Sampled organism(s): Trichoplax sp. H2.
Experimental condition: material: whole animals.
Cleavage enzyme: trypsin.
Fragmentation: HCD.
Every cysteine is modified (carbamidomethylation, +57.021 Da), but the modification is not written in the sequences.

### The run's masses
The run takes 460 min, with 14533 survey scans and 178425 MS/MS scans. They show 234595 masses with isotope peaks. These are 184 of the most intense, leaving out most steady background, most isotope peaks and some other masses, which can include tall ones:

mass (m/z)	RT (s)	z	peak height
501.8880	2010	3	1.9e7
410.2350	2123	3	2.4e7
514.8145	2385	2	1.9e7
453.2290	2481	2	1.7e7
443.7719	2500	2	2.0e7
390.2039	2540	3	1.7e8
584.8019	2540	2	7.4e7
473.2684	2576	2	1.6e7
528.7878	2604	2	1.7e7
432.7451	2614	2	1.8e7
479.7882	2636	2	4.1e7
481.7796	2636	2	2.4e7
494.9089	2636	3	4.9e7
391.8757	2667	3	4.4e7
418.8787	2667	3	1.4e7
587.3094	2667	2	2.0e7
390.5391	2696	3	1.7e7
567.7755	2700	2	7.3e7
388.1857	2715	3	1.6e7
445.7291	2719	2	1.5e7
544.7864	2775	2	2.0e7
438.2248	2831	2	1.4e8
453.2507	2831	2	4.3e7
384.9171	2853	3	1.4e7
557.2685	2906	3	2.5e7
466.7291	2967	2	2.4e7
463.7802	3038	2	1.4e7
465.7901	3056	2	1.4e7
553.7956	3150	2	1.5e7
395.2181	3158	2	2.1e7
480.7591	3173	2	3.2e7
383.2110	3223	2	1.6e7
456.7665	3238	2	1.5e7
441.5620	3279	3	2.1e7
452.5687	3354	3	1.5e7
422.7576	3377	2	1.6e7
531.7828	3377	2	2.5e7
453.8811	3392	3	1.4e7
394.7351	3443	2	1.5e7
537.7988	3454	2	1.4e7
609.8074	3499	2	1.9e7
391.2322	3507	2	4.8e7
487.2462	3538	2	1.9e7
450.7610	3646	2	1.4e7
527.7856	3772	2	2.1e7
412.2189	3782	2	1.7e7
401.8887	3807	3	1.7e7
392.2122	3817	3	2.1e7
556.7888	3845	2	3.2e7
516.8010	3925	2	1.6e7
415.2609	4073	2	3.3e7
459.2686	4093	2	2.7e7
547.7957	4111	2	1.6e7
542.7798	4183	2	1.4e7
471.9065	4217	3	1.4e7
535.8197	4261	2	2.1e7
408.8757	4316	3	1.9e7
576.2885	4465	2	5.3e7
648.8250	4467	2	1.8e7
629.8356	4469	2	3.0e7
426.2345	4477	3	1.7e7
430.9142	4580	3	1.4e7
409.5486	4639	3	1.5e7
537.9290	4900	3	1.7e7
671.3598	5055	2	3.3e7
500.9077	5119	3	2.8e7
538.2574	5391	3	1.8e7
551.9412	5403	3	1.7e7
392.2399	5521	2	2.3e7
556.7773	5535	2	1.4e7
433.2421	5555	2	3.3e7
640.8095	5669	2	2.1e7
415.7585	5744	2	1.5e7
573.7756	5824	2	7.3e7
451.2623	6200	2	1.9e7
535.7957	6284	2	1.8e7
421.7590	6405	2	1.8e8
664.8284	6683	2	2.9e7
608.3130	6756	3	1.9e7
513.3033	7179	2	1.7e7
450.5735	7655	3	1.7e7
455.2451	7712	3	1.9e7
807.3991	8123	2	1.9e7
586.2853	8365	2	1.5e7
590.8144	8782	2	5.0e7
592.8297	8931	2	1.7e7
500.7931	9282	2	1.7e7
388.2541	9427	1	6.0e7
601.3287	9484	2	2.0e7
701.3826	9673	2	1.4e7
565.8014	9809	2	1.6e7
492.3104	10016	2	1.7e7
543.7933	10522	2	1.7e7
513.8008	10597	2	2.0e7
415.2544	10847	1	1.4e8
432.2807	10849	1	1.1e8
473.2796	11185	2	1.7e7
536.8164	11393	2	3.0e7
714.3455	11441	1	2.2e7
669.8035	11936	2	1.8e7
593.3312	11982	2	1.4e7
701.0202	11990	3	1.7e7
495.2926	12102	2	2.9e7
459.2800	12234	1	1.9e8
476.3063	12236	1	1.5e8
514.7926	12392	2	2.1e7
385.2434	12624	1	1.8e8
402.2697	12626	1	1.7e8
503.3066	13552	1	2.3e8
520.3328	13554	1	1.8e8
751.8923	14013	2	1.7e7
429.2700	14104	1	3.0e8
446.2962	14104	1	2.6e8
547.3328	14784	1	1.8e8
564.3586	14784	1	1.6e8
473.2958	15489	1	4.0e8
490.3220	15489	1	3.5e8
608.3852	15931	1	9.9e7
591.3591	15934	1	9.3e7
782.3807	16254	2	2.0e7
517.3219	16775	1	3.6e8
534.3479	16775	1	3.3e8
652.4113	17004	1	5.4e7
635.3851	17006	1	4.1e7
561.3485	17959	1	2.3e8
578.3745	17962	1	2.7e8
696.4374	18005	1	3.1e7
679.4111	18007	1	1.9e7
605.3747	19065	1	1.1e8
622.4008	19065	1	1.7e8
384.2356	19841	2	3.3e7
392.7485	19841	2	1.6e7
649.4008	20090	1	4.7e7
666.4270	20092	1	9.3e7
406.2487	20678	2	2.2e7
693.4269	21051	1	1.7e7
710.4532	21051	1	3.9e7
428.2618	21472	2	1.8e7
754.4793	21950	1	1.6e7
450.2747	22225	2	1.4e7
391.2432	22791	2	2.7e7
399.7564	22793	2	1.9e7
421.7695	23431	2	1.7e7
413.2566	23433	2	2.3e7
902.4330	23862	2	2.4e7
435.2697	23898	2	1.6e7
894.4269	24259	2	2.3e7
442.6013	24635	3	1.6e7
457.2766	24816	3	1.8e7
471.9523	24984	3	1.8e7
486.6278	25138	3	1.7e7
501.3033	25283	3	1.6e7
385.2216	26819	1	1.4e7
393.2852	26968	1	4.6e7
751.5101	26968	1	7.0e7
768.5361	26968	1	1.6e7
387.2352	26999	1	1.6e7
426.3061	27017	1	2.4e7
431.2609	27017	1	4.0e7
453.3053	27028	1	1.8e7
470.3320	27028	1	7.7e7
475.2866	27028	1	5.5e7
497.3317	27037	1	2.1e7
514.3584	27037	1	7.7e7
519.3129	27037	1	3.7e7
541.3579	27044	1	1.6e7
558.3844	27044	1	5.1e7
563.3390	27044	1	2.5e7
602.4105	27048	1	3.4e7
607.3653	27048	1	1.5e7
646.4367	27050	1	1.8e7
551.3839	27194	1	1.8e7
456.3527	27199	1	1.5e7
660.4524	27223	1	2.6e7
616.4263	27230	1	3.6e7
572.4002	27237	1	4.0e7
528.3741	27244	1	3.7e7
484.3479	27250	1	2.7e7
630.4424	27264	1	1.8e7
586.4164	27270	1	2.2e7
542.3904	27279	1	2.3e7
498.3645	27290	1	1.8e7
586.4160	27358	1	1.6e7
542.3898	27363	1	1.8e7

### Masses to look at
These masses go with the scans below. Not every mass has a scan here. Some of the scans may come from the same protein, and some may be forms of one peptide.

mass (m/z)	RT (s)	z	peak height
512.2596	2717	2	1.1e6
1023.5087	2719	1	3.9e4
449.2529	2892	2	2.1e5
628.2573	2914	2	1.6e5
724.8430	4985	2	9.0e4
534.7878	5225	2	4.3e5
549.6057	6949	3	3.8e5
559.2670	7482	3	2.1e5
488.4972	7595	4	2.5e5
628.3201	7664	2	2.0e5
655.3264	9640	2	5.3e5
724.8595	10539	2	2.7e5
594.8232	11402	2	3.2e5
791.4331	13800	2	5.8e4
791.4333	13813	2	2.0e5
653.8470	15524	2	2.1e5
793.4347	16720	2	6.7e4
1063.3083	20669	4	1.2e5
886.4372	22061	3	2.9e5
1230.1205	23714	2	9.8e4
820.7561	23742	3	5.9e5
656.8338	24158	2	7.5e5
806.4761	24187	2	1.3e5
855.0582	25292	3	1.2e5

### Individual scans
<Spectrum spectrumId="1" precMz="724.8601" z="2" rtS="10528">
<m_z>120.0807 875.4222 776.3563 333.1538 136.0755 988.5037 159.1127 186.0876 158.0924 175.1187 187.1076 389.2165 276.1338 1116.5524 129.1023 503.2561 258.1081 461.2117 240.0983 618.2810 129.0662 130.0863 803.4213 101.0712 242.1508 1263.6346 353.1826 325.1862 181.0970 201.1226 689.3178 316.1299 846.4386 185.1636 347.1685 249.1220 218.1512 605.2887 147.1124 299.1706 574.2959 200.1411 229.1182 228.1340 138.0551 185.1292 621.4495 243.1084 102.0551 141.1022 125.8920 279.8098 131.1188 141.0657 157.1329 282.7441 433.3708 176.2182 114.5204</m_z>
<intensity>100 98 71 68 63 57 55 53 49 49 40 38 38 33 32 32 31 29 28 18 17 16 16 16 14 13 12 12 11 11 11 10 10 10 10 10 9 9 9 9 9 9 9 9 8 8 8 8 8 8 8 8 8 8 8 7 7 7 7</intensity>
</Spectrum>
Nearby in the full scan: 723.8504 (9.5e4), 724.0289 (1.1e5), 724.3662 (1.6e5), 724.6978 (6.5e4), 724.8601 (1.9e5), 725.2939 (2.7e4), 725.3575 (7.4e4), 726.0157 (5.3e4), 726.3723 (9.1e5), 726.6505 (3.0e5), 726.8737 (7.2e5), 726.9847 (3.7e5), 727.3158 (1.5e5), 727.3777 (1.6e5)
Peak assignments: 175.12 y1 +R, 389.22 y3 +VD, 503.26 y4 +N, 618.28 y5 +D, 689.32 y6 +A, 776.36 y7 +S, 875.42 y8 +V, 988.50 y9 +I, 1116.55 y10 +Q, 1263.63 y11 +F, 186.09 b2 +NA, 333.15 b3 +F, 461.21 b4 +Q, 574.30 b5 +I, 316.13 b3-NH3, 158.09 a2, 159.11 internal VS-CO, 187.11 internal VS, 242.15 internal QI, 276.13 internal FQ, 347.17 internal AFQ, 101.07 imm Q, 120.08 imm F
Assignment: NAFQIVSADNVDR - 99%

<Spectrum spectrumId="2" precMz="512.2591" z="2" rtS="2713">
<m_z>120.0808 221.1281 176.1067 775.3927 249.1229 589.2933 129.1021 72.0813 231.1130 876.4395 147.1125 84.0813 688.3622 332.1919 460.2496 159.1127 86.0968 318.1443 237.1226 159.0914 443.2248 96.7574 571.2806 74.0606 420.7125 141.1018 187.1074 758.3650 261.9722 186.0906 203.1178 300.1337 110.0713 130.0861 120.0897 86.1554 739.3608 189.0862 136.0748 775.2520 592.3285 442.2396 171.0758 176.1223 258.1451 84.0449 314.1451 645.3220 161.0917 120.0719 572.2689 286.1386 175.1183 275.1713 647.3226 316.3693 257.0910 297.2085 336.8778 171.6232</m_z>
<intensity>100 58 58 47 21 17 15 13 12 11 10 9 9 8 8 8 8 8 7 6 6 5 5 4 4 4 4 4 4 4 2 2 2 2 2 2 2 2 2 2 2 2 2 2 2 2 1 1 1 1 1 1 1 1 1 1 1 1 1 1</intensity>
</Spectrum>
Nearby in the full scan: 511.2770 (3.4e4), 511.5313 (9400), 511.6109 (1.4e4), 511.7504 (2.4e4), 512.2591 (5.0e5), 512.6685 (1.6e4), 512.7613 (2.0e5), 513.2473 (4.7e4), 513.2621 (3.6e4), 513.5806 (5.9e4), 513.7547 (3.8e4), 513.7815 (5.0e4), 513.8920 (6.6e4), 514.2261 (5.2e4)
Peak assignments: 147.11 y1 +K, 275.17 y2 +Q, 332.19 y3 +G, 460.25 y4 +Q, 589.29 y5 +E, 688.36 y6 +V, 775.39 y7 +S, 876.44 y8 +T, 249.12 b2 +FT, 129.10 y1-H2O, 130.09 y1-NH3, 258.15 y2-NH3, 442.24 y4-H2O, 443.22 y4-NH3, 571.28 y5-H2O, 572.27 y5-NH3, 758.37 y7-NH3, 231.11 b2-H2O, 318.14 b3-H2O, 221.13 a2, 159.11 internal SV-CO, 161.09 internal TS-CO, 171.08 internal TS-H2O, 187.11 internal SV, 189.09 internal TS, 314.15 internal QGQ, 72.08 imm V, 74.06 imm T, 84.04 imm E-H2O, 84.08 imm K-NH3, 120.08 imm F
Assignment: FTSVEQGQK - 99%

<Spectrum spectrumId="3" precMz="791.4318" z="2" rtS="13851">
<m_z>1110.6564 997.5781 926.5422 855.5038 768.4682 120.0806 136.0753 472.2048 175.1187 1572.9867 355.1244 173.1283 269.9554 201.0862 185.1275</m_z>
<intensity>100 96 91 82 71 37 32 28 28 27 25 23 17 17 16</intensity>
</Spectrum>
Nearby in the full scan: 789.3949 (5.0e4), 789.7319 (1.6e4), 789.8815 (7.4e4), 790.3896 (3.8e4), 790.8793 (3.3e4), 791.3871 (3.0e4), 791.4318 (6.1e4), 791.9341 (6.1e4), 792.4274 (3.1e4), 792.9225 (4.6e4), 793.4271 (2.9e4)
Peak assignments: 175.12 y1 +R, 768.47 y7, 855.50 y8 +S, 926.54 y9 +A, 997.58 y10 +A, 1110.66 y11 +I, 201.09 b2 +EA, 472.20 b5 +GDV, 355.12 b4-H2O, 185.13 internal IA
Assignment: EAGDVIAASPAALQLR - 90%

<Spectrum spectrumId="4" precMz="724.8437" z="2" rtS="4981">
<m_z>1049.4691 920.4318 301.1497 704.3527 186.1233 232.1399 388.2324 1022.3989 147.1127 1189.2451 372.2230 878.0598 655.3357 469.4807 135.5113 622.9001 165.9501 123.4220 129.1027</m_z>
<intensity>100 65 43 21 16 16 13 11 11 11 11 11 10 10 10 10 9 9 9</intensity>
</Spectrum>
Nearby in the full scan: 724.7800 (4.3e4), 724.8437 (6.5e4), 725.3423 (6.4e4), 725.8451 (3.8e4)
Peak assignments: 232.14 y2 +GR, 388.23 y4 +GV, 704.35 y7 +GCV, 920.43 y9 +SE, 1049.47 y10 +E, 301.15 b3 +VSN
Assignment: VSNVESEGCVGVGR - 90%

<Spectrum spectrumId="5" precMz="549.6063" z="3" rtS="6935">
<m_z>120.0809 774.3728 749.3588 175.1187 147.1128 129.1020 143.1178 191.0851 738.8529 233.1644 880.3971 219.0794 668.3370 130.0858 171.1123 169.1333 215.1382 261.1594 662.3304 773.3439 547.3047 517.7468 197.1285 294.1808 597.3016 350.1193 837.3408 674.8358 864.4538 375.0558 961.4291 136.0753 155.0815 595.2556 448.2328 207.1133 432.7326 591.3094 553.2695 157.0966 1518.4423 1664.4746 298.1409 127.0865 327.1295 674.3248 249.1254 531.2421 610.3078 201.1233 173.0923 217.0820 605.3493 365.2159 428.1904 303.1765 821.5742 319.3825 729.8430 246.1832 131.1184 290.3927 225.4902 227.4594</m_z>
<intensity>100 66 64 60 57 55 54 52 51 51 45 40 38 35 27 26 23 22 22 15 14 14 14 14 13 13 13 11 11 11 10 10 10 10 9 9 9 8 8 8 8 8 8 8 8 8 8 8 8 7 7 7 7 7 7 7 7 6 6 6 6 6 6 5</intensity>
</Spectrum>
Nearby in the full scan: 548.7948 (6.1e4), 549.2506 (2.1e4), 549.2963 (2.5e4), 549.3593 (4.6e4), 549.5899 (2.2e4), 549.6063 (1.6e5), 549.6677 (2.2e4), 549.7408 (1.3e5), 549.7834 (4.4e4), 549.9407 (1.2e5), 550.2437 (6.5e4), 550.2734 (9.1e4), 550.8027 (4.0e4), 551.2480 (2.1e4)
Peak assignments: 147.11 y1 +K, 294.18 y2 +F, 365.22 y3 +A, 591.31 y5 +PE, 553.27 y9(2+), 674.32 y11(2+) +EL, 738.85 y12(2+) +E, 774.37 y13(2+) +A, 171.11 b2 +VA, 129.10 y1-H2O, 130.09 y1-NH3, 729.84 y12-H2O(2+), 143.12 a2, 298.14 internal PEA, 120.08 imm F
Assignment: VAEELRDNEPEAFK - 99%

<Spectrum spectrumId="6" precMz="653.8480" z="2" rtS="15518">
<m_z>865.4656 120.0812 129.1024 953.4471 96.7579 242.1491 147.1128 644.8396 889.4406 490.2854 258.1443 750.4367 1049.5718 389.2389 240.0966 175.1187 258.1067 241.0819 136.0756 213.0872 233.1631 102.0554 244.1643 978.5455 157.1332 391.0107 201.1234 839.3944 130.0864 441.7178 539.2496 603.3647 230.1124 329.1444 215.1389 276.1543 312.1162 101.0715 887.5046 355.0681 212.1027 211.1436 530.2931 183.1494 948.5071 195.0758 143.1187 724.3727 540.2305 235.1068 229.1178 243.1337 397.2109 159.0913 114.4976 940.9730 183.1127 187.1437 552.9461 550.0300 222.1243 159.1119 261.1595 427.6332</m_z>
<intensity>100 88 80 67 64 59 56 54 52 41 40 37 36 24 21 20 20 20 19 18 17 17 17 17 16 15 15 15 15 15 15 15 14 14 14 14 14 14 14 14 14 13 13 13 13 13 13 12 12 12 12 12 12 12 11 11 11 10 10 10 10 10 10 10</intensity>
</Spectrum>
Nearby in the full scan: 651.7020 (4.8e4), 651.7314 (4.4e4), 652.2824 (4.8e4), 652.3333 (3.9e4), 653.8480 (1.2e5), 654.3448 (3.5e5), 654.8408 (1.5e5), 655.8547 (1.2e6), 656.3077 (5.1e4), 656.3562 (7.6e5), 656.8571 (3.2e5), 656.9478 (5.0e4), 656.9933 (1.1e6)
Peak assignments: 147.11 y1 +K, 276.15 y2 +E, 389.24 y3 +L, 490.29 y4 +T, 603.36 y5 +L, 750.44 y6 +F, 865.47 y7 +D, 978.55 y8 +L, 1049.57 y9 +A, 258.11 b2 +QE, 329.14 b3 +A, 129.10 y1-H2O, 130.09 y1-NH3, 258.14 y2-H2O, 240.10 b2-H2O, 241.08 b2-NH3, 312.12 b3-NH3, 539.25 b5-H2O, 540.23 b5-NH3, 101.07 a1, 230.11 a2, 644.84 prec-H2O(2+), 187.14 internal LT-CO, 201.12 internal LD-CO, 215.14 internal LT, 229.12 internal LD, 233.16 internal FL-CO, 243.13 internal LE, 261.16 internal FL, 102.06 imm E, 120.08 imm F
Assignment: QEALDFLTLEK - 99%

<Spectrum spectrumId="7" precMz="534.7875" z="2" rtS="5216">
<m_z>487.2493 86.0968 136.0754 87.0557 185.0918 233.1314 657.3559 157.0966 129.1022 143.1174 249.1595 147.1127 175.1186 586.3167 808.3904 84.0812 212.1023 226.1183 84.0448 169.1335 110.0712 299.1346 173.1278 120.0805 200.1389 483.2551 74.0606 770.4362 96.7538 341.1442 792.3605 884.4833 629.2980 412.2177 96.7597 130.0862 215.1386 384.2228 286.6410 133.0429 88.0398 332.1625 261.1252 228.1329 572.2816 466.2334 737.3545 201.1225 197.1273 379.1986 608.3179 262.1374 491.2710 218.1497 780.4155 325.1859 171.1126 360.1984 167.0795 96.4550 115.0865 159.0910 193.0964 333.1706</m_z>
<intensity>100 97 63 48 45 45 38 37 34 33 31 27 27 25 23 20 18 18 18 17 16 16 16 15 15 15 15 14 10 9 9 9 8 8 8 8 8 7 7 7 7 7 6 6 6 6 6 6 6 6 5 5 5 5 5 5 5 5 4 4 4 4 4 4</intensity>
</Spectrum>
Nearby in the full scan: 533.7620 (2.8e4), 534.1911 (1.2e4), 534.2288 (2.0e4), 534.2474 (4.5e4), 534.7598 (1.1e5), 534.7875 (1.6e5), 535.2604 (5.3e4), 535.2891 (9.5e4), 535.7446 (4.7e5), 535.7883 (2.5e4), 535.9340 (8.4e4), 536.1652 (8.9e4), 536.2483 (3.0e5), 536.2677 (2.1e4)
Peak assignments: 147.11 y1 +K, 262.14 y2 +D, 487.25 y4 +PQ, 586.32 y5 +V, 657.36 y6 +A, 770.44 y7 +L, 884.48 y8 +N, 491.27 y9(2+) +P, 185.09 b2 +SP, 299.13 b3 +N, 412.22 b4 +L, 483.26 b5 +A, 129.10 y1-H2O, 130.09 y1-NH3, 167.08 b2-H2O, 466.23 b5-NH3, 157.10 a2, 384.22 a4, 143.12 internal AV-CO, 169.13 internal VP-CO, 171.11 internal AV, 197.13 internal VP, 200.14 internal NL-CO, 212.10 internal PN, 226.12 internal PQ, 228.13 internal NL, 325.19 internal PNL, 341.14 internal PQD, 84.04 imm Q-NH3, 84.08 imm K-NH3, 86.10 imm L/I, 87.06 imm N, 88.04 imm D
Assignment: SPNLAVPQDK - 99%

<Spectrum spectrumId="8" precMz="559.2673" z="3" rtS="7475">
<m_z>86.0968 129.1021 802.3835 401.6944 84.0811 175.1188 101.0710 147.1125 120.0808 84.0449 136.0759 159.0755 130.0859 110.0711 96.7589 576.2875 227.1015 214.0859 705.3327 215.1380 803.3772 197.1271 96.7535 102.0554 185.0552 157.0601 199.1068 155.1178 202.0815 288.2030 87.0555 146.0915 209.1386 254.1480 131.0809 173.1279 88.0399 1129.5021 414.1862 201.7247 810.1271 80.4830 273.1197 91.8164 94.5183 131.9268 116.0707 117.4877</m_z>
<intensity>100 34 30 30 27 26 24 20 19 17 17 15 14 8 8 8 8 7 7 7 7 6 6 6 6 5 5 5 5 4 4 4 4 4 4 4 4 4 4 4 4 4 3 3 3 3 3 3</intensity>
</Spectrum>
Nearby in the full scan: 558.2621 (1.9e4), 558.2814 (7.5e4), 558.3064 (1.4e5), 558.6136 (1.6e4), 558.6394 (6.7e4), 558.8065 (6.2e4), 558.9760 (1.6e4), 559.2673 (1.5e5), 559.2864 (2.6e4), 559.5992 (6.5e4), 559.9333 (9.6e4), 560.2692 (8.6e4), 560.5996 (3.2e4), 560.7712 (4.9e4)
Peak assignments: 175.12 y1 +R, 576.29 y4 +YTH, 705.33 y5 +E, 802.38 y6 +P, 401.69 y6(2+), 202.08 b2 +SN, 185.06 b2-NH3, 131.08 internal AS-CO, 159.08 internal AS, 199.11 internal PE-CO, 227.10 internal PE, 84.04 imm E-H2O, 86.10 imm L/I, 87.06 imm N, 101.07 imm Q, 102.06 imm E, 110.07 imm H, 136.08 imm Y
Assignment: SNQCLASLPEYTHR - 90%

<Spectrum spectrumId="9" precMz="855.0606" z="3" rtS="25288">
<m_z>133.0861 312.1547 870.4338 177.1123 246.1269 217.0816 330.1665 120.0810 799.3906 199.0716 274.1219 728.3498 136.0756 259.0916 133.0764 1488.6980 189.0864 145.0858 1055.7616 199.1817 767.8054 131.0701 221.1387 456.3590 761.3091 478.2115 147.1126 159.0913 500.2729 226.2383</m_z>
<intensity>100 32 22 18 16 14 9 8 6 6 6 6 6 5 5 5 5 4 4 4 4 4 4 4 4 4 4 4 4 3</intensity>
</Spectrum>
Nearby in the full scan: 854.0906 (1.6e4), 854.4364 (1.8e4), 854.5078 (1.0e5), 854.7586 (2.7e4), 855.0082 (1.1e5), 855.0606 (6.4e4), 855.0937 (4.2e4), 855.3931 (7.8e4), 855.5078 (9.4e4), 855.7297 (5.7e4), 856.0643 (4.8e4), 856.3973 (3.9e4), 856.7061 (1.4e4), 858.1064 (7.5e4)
Peak assignments: 147.11 y1 +K, 728.35 y6, 799.39 y7 +A, 870.43 y8 +A, 1488.70 y13, 217.08 b2 +DT, 330.17 b3 +L, 199.07 b2-H2O, 312.15 b3-H2O, 189.09 a2, 159.09 imm W
Assignment: DTLIQDMEEWMTSIAATDDHLK - 90%

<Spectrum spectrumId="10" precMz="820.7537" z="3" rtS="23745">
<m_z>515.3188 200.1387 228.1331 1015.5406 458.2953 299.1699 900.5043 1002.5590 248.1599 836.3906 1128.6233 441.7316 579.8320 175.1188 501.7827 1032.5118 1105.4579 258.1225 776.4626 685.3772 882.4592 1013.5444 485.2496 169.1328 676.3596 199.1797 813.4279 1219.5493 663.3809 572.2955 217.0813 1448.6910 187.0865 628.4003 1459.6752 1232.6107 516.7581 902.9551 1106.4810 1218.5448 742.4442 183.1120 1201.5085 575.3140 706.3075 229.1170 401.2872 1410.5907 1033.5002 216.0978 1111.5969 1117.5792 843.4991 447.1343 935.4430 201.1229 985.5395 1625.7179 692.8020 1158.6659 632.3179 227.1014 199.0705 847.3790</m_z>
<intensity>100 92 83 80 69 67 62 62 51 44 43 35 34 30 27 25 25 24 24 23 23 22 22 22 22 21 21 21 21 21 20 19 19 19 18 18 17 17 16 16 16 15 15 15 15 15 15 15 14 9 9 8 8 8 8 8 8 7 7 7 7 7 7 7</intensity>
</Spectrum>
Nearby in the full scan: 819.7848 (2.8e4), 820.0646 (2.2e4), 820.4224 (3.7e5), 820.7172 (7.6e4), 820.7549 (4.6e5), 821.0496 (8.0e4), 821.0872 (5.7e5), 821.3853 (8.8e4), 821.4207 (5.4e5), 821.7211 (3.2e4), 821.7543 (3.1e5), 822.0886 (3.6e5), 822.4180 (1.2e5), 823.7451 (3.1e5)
Peak assignments: 248.16 y2 +TK, 458.30 y4 +PL, 515.32 y5 +G, 628.40 y6 +I, 742.44 y7 +N, 843.50 y8 +T, 900.50 y9 +G, 1015.54 y10 +D, 1128.62 y11 +I, 228.13 b2 +NI, 299.17 b3 +A, 485.25 b4 +W, 632.32 b5 +F, 1105.46 b10, 1218.54 b11 +L, 1111.60 y11-NH3, 1201.51 b11-NH3, 200.14 a2, 201.12 internal ID-CO, 216.10 internal TN, 229.12 internal ID, 258.12 internal AW, 1219.55 b11 iso1
Assignment: NIAWFGDDEGLIIDGTNIGPLTK as its M+1 isotope - 99%

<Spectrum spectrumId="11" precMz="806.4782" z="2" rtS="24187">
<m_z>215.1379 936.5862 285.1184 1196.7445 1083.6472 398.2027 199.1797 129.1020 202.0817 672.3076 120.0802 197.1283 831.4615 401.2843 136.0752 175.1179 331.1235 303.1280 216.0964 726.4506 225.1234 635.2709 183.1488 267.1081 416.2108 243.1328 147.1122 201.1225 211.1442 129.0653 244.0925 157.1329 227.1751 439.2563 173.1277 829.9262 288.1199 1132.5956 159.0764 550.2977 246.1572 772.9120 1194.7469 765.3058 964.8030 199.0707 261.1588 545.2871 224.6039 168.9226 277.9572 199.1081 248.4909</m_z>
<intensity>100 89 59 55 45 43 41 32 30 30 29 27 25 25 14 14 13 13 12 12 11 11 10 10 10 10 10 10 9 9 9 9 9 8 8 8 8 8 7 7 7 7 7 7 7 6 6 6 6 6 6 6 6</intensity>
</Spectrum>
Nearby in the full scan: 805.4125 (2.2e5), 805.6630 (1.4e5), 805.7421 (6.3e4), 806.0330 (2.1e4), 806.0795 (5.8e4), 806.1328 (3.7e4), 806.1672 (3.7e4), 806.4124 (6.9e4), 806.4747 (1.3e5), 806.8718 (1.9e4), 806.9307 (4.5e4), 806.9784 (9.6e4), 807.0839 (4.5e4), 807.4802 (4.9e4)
Peak assignments: 175.12 y1 +R, 401.28 y3 +LI, 726.45 y6 +PID, 936.59 y8 +PI, 1083.65 y9 +F, 1196.74 y10 +I, 202.08 b2 +NS, 303.13 b3 +T, 416.21 b4 +I, 285.12 b3-H2O, 398.20 b4-H2O, 183.15 internal PI-CO, 197.13 internal TI-H2O, 199.18 internal II-CO, 211.14 internal PI, 215.14 internal TI, 227.18 internal II, 261.16 internal IF, 120.08 imm F
Assignment: NSTIIFPIPIDLIR - 99%

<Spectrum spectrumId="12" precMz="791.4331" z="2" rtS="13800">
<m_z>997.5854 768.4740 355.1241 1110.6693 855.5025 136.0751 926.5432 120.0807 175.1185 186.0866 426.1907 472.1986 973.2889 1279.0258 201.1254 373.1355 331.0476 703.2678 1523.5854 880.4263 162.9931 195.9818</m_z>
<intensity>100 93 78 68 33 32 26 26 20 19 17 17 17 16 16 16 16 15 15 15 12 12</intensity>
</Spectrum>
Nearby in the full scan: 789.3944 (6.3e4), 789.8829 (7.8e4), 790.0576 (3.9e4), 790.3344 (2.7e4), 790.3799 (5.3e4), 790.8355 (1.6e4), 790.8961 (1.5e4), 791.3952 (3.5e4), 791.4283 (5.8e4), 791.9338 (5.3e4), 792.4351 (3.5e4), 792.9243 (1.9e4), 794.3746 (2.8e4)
Same precursor as scan 3. Shared peaks include scan 3's b5, y1, y7, y8, y9, y10 and y11.
Peak assignments: 175.12 y1 +R, 768.47 y7, 855.50 y8 +S, 926.54 y9 +A, 997.59 y10 +A, 1110.67 y11 +I, 373.14 b4, 472.20 b5 +V, 355.12 b4-H2O
Assignment: EAGDVIAASPAALQLR - 90%

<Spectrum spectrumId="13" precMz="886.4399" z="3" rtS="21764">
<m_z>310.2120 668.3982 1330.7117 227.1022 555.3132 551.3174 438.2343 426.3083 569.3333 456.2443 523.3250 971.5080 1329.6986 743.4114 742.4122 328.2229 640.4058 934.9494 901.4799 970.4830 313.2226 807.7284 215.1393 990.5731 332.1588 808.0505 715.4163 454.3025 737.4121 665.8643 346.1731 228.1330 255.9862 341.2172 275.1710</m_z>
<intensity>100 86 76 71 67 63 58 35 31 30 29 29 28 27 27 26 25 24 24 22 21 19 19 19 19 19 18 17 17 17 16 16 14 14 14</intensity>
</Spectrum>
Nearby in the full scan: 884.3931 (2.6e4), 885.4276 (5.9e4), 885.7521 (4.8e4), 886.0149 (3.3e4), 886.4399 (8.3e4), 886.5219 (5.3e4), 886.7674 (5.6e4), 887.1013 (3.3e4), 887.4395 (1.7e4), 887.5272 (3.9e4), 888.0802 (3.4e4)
Peak assignments: -
Assignment: unidentified

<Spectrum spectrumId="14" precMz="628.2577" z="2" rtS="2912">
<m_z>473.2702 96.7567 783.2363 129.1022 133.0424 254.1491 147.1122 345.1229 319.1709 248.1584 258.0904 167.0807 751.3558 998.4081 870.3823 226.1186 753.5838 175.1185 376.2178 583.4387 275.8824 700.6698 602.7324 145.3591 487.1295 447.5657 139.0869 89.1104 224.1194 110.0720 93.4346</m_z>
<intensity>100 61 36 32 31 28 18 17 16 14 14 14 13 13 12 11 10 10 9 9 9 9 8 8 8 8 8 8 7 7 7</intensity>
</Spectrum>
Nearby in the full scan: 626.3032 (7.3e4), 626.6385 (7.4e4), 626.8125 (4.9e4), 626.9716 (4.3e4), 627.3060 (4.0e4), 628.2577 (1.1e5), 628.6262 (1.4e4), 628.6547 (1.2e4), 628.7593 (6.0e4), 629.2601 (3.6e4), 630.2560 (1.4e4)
Peak assignments: 147.11 y1 +K, 248.16 y2 +T, 376.22 y3 +Q, 473.27 y4 +P, 751.36 y6 +YD, 998.41 y8 +SC, 258.09 b2 +CP, 345.12 b3 +S, 783.24 b6 +CYD, 129.10 y1-H2O, 133.04 a1, 226.12 internal PQ
Assignment: CPSCYDPQTK - 99%

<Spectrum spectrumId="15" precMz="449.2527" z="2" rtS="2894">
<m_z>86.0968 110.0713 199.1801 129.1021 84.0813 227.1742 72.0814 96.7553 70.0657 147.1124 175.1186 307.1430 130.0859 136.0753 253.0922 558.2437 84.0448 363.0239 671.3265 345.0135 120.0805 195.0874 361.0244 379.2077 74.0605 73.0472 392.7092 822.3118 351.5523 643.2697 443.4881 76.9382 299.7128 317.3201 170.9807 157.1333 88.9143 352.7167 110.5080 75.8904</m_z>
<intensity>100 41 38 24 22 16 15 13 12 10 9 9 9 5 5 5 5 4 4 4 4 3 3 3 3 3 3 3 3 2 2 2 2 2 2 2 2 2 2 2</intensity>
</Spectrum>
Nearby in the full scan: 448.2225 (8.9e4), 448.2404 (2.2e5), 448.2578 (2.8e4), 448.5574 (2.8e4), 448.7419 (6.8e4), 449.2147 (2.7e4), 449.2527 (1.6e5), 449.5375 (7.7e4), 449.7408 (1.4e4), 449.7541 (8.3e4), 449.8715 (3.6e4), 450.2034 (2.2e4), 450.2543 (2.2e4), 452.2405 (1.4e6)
Peak assignments: 147.11 y1 +K, 307.14 y2 +C, 558.24 y4 +NH, 671.33 y5 +I, 392.71 y6(2+) +L, 227.17 b2 +LL, 129.10 y1-H2O, 130.09 y1-NH3, 199.18 a2, 84.08 imm K-NH3, 86.10 imm L/I, 110.07 imm H
Assignment: LLINHCK - 98%

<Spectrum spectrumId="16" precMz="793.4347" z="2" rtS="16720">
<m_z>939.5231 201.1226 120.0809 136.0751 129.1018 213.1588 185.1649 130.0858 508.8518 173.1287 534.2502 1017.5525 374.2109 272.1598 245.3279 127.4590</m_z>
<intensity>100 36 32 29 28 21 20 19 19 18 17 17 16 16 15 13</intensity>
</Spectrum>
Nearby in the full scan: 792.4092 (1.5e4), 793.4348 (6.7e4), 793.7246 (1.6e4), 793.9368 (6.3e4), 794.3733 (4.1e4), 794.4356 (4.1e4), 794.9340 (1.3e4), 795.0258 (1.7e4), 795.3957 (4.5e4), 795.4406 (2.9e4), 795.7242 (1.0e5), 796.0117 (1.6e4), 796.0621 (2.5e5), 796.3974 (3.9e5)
Peak assignments: 939.52 y8, 201.12 b2 +TV, 272.16 b3 +A, 534.25 b5 +FD, 173.13 a2, 120.08 imm F
Assignment: TVAFDIPPQEILSR - 90%

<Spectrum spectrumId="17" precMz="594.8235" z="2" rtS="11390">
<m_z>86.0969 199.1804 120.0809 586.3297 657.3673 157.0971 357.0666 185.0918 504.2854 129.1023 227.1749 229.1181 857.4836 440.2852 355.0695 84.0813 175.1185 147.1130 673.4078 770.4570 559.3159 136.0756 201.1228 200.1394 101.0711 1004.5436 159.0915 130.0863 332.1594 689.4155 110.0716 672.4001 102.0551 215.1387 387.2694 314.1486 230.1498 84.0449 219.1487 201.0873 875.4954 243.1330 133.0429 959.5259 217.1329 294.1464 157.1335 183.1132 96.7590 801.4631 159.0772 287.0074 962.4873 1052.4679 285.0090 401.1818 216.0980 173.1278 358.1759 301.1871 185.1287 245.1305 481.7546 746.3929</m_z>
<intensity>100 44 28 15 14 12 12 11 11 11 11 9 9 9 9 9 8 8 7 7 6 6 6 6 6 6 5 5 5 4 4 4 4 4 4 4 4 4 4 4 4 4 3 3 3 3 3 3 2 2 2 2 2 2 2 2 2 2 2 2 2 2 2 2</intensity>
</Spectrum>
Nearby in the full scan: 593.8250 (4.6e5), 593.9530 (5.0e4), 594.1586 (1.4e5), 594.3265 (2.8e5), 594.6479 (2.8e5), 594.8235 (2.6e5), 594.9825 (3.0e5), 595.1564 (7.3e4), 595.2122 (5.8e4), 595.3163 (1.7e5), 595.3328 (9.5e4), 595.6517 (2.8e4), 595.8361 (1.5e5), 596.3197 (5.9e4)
Peak assignments: 175.12 y1 +R, 586.33 y5, 657.37 y6 +A, 770.46 y7 +L, 857.48 y8 +S, 1004.54 y9 +F, 185.09 b2 +SP, 332.16 b3 +F, 314.15 b3-H2O, 401.18 b4-H2O, 157.10 a2, 157.13 internal LA-CO, 173.13 internal SL-CO, 183.11 internal SL-H2O, 185.13 internal LA, 201.12 internal SL, 217.13 internal PF-CO, 245.13 internal PF, 86.10 imm L/I, 120.08 imm F
Assignment: SPFSLAPNSLR - 99%

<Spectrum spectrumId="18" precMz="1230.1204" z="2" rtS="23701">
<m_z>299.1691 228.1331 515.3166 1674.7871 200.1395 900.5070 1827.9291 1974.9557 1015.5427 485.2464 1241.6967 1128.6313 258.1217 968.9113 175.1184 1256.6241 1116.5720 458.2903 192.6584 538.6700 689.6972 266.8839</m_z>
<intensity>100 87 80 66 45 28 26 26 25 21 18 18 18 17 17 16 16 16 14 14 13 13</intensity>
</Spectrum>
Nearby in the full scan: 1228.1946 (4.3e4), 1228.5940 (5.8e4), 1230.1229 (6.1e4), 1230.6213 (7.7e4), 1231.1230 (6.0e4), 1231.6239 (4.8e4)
Peak assignments: 458.29 y4, 515.32 y5 +G, 900.51 y9, 1015.54 y10 +D, 1128.63 y11 +I, 1241.70 y12 +I, 1827.93 y18, 1974.96 y19 +F, 1116.57 y21(2+) +AW, 228.13 b2 +NI, 299.17 b3 +A, 485.25 b4 +W, 200.14 a2, 258.12 internal AW
Assignment: NIAWFGDDEGLIIDGTNIGPLTK - 90%

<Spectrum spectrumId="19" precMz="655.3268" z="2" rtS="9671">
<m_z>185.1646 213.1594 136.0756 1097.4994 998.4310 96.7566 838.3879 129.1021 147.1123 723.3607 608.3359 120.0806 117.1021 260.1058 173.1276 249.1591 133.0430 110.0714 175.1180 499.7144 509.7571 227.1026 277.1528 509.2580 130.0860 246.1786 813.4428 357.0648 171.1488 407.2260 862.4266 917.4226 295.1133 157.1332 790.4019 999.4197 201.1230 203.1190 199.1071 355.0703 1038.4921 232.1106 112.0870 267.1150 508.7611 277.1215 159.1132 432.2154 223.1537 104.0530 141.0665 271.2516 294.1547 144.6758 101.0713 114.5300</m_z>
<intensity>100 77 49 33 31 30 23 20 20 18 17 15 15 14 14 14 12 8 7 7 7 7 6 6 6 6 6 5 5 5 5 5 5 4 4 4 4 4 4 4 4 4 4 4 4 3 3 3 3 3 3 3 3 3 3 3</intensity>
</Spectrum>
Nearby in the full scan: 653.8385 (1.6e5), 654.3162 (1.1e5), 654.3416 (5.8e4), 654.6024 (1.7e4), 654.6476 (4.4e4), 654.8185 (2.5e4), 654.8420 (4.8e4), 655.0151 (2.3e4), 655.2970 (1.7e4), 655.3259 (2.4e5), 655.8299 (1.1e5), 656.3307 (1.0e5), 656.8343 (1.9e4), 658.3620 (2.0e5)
Peak assignments: -
Assignment: not identified

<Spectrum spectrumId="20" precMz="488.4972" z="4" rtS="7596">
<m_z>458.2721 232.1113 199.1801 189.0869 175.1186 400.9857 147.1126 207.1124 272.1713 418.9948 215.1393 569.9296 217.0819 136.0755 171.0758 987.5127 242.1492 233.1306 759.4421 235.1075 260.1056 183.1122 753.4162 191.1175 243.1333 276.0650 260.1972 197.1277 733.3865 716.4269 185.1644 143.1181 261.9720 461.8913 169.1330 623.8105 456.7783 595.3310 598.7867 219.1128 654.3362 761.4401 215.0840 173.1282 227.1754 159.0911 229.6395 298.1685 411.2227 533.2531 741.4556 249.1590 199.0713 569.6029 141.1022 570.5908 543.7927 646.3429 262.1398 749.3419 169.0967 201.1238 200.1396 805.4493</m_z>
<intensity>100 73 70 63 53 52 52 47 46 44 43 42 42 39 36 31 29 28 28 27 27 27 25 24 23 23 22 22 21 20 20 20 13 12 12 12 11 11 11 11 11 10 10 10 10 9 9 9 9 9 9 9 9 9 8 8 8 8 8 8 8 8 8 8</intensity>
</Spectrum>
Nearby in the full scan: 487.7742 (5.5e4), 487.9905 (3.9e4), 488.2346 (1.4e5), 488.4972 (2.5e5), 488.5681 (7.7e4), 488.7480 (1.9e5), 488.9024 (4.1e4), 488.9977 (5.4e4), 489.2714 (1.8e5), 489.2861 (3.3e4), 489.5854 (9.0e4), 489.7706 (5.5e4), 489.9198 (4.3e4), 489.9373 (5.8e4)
Peak assignments: 175.12 y1 +R, 458.27 y4 +PVS, 229.64 y4(2+), 595.33 y5 +H, 298.17 y5(2+), 598.79 y10(2+), 749.34 y12(2+) +DW, 227.18 b2 +II, 199.18 a2, 159.09 imm W
Assignment: IIQVDWKDDNEHPVSR - 90%

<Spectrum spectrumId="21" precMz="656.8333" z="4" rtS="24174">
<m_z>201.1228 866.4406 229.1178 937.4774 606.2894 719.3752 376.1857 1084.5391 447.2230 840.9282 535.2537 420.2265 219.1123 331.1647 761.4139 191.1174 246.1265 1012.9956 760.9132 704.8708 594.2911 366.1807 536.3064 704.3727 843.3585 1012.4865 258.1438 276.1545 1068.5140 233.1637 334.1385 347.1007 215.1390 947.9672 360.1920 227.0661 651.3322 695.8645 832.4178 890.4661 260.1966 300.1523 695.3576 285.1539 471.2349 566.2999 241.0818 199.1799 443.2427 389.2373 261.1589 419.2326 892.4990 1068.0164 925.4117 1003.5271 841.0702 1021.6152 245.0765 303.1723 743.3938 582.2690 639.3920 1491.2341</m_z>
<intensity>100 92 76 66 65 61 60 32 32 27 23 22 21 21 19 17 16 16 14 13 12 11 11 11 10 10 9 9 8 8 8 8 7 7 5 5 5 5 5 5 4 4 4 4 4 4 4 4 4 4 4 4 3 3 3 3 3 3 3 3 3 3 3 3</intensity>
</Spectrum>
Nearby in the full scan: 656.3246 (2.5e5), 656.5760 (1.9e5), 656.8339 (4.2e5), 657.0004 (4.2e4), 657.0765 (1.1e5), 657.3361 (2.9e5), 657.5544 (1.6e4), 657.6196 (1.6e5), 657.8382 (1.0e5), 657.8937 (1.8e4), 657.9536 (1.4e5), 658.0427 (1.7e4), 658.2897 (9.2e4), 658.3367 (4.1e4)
Peak assignments: 276.15 y2 +EK, 389.24 y3 +L, 536.31 y4 +F, 651.33 y5 +D, 892.50 y7 +LK, 704.37 y11(2+), 760.91 y12(2+) +L, 840.93 y13(2+) +C, 890.47 y14(2+) +V, 947.97 y15(2+) +D, 1012.49 y16(2+) +E, 285.15 b3 +IGN, 471.23 b4 +W, 843.36 b7 +QED, 258.14 y2-H2O, 761.41 y6-H2O, 695.36 y11-H2O(2+), 695.86 y11-NH3(2+), 832.42 y13-NH3(2+), 1068.02 y17-NH3(2+), 582.27 b5-NH3, 925.41 b8-NH3, 704.87 y11(2+) iso1, 1013.00 y16(2+) iso1, 1068.51 y17-NH3(2+) iso1
Assignment: IGNWQEDVCLEEEKLKDFLEK as its M+2 isotope - 90%

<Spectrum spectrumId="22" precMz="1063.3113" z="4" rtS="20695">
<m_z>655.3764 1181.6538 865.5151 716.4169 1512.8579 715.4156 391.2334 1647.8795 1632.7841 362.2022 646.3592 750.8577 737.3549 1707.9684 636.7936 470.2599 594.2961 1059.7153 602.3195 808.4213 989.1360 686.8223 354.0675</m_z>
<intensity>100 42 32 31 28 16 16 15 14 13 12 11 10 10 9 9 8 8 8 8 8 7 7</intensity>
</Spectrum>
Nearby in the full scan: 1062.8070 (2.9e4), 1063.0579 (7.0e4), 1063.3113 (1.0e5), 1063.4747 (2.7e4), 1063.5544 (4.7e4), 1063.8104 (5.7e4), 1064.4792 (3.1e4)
Peak assignments: -
Assignment: no peptide assigned

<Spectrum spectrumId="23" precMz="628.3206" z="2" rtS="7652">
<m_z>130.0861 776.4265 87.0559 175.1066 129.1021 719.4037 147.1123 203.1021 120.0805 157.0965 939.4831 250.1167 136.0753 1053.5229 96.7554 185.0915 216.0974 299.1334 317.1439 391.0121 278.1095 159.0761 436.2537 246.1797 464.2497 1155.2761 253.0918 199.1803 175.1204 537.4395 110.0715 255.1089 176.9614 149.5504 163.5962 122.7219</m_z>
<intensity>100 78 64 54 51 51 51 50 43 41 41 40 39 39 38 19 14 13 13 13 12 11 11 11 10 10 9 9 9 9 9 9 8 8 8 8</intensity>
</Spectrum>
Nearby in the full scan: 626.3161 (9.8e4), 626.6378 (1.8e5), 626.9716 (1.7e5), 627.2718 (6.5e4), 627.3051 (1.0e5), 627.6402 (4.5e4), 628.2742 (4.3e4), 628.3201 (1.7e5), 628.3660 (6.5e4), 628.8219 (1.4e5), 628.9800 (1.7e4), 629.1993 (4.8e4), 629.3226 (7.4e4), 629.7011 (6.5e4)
Peak assignments: 147.11 y1 +K, 246.18 y2 +V, 719.40 y6, 776.43 y7 +G, 939.48 y8 +Y, 1053.52 y9 +N, 203.10 b2 +TT, 317.14 b3 +N, 129.10 y1-H2O, 130.09 y1-NH3, 185.09 b2-H2O, 299.13 b3-H2O, 175.11 a2, 216.10 internal TN, 250.12 internal NY-CO, 278.11 internal NY, 87.06 imm N, 120.08 imm F, 136.08 imm Y
Assignment: TTNYGPTFQVK - 99%

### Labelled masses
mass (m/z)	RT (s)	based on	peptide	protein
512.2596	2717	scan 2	FTSVEQGQK	Thioredoxin domain-containing protein (B3S7N1)
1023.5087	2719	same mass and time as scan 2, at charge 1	FTSVEQGQK	Thioredoxin domain-containing protein (B3S7N1)
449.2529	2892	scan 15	LLINHCK	Cilia- and flagella-associated protein 161 (B3RSA7)
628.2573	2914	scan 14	CPSCYDPQTK	Gamma-butyrobetaine dioxygenase (B3RYG1)
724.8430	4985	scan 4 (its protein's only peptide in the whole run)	VSNVESEGCVGVGR	TauD/TfdA-like domain-containing protein (B3S3X1) (rests on one peptide)
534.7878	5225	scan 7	SPNLAVPQDK	Gamma-butyrobetaine dioxygenase (B3RYG1)
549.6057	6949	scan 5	VAEELRDNEPEAFK	Gamma-butyrobetaine dioxygenase (B3RYG1)
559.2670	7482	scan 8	SNQCLASLPEYTHR	Cilia- and flagella-associated protein 161 (B3RSA7)
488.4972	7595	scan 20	IIQVDWKDDNEHPVSR	Gamma-butyrobetaine dioxygenase (B3RYG1)
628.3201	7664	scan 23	TTNYGPTFQVK	Gamma-butyrobetaine dioxygenase (B3RYG1)
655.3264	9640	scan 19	unknown	-
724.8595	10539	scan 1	NAFQIVSADNVDR	Cilia- and flagella-associated protein 161 (B3RSA7)
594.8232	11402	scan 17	SPFSLAPNSLR	Gamma-butyrobetaine dioxygenase (B3RYG1)
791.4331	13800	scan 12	EAGDVIAASPAALQLR	Band 7 domain-containing protein (B3RKV9)
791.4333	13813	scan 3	EAGDVIAASPAALQLR	Band 7 domain-containing protein (B3RKV9)
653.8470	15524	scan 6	QEALDFLTLEK	Thioredoxin domain-containing protein (B3S7N1)
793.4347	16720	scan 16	TVAFDIPPQEILSR	Band 7 domain-containing protein (B3RKV9)
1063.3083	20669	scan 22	unknown	-
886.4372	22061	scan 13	unknown	-
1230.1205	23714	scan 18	NIAWFGDDEGLIIDGTNIGPLTK	Thioredoxin domain-containing protein (B3S7N1)
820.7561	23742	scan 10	NIAWFGDDEGLIIDGTNIGPLTK as its M+1 isotope	Thioredoxin domain-containing protein (B3S7N1)
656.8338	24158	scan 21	IGNWQEDVCLEEEKLKDFLEK as its M+2 isotope	Cilia- and flagella-associated protein 161 (B3RSA7)
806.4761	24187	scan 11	NSTIIFPIPIDLIR	Band 7 domain-containing protein (B3RKV9)
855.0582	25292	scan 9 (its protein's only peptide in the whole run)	DTLIQDMEEWMTSIAATDDHLK	RNA-polymerase II-associated protein 3-like C-terminal domain-containing protein (B3S9W8) (rests on one peptide)

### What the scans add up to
- Scans 1, 8, 15 and 21: 4 peptides of Cilia- and flagella-associated protein 161 (TRIADDRAFT_54530, B3RSA7, Trichoplax adhaerens). These scans cover residues 12-32, 115-127 and 207-227 of its 264 residues.
- Scans 2, 6, 10 and 18: 3 peptides of Thioredoxin domain-containing protein (TRIADDRAFT_60230, B3S7N1, Trichoplax adhaerens). These scans cover residues 579-587, 814-824 and 855-877 of its 929 residues.
- Scans 3, 11, 12 and 16: 3 peptides of Band 7 domain-containing protein (TRIADDRAFT_36941, B3RKV9, Trichoplax adhaerens). These scans cover residues 50-63, 188-203 and 216-229 of its 269 residues.
- Scans 5, 7, 14, 17, 20 and 23: 6 peptides of Gamma-butyrobetaine dioxygenase (TRIADDRAFT_25346, B3RYG1, Trichoplax adhaerens). These scans cover residues 77-86, 114-129, 220-230, 283-296, 343-352 and 396-406 of its 438 residues.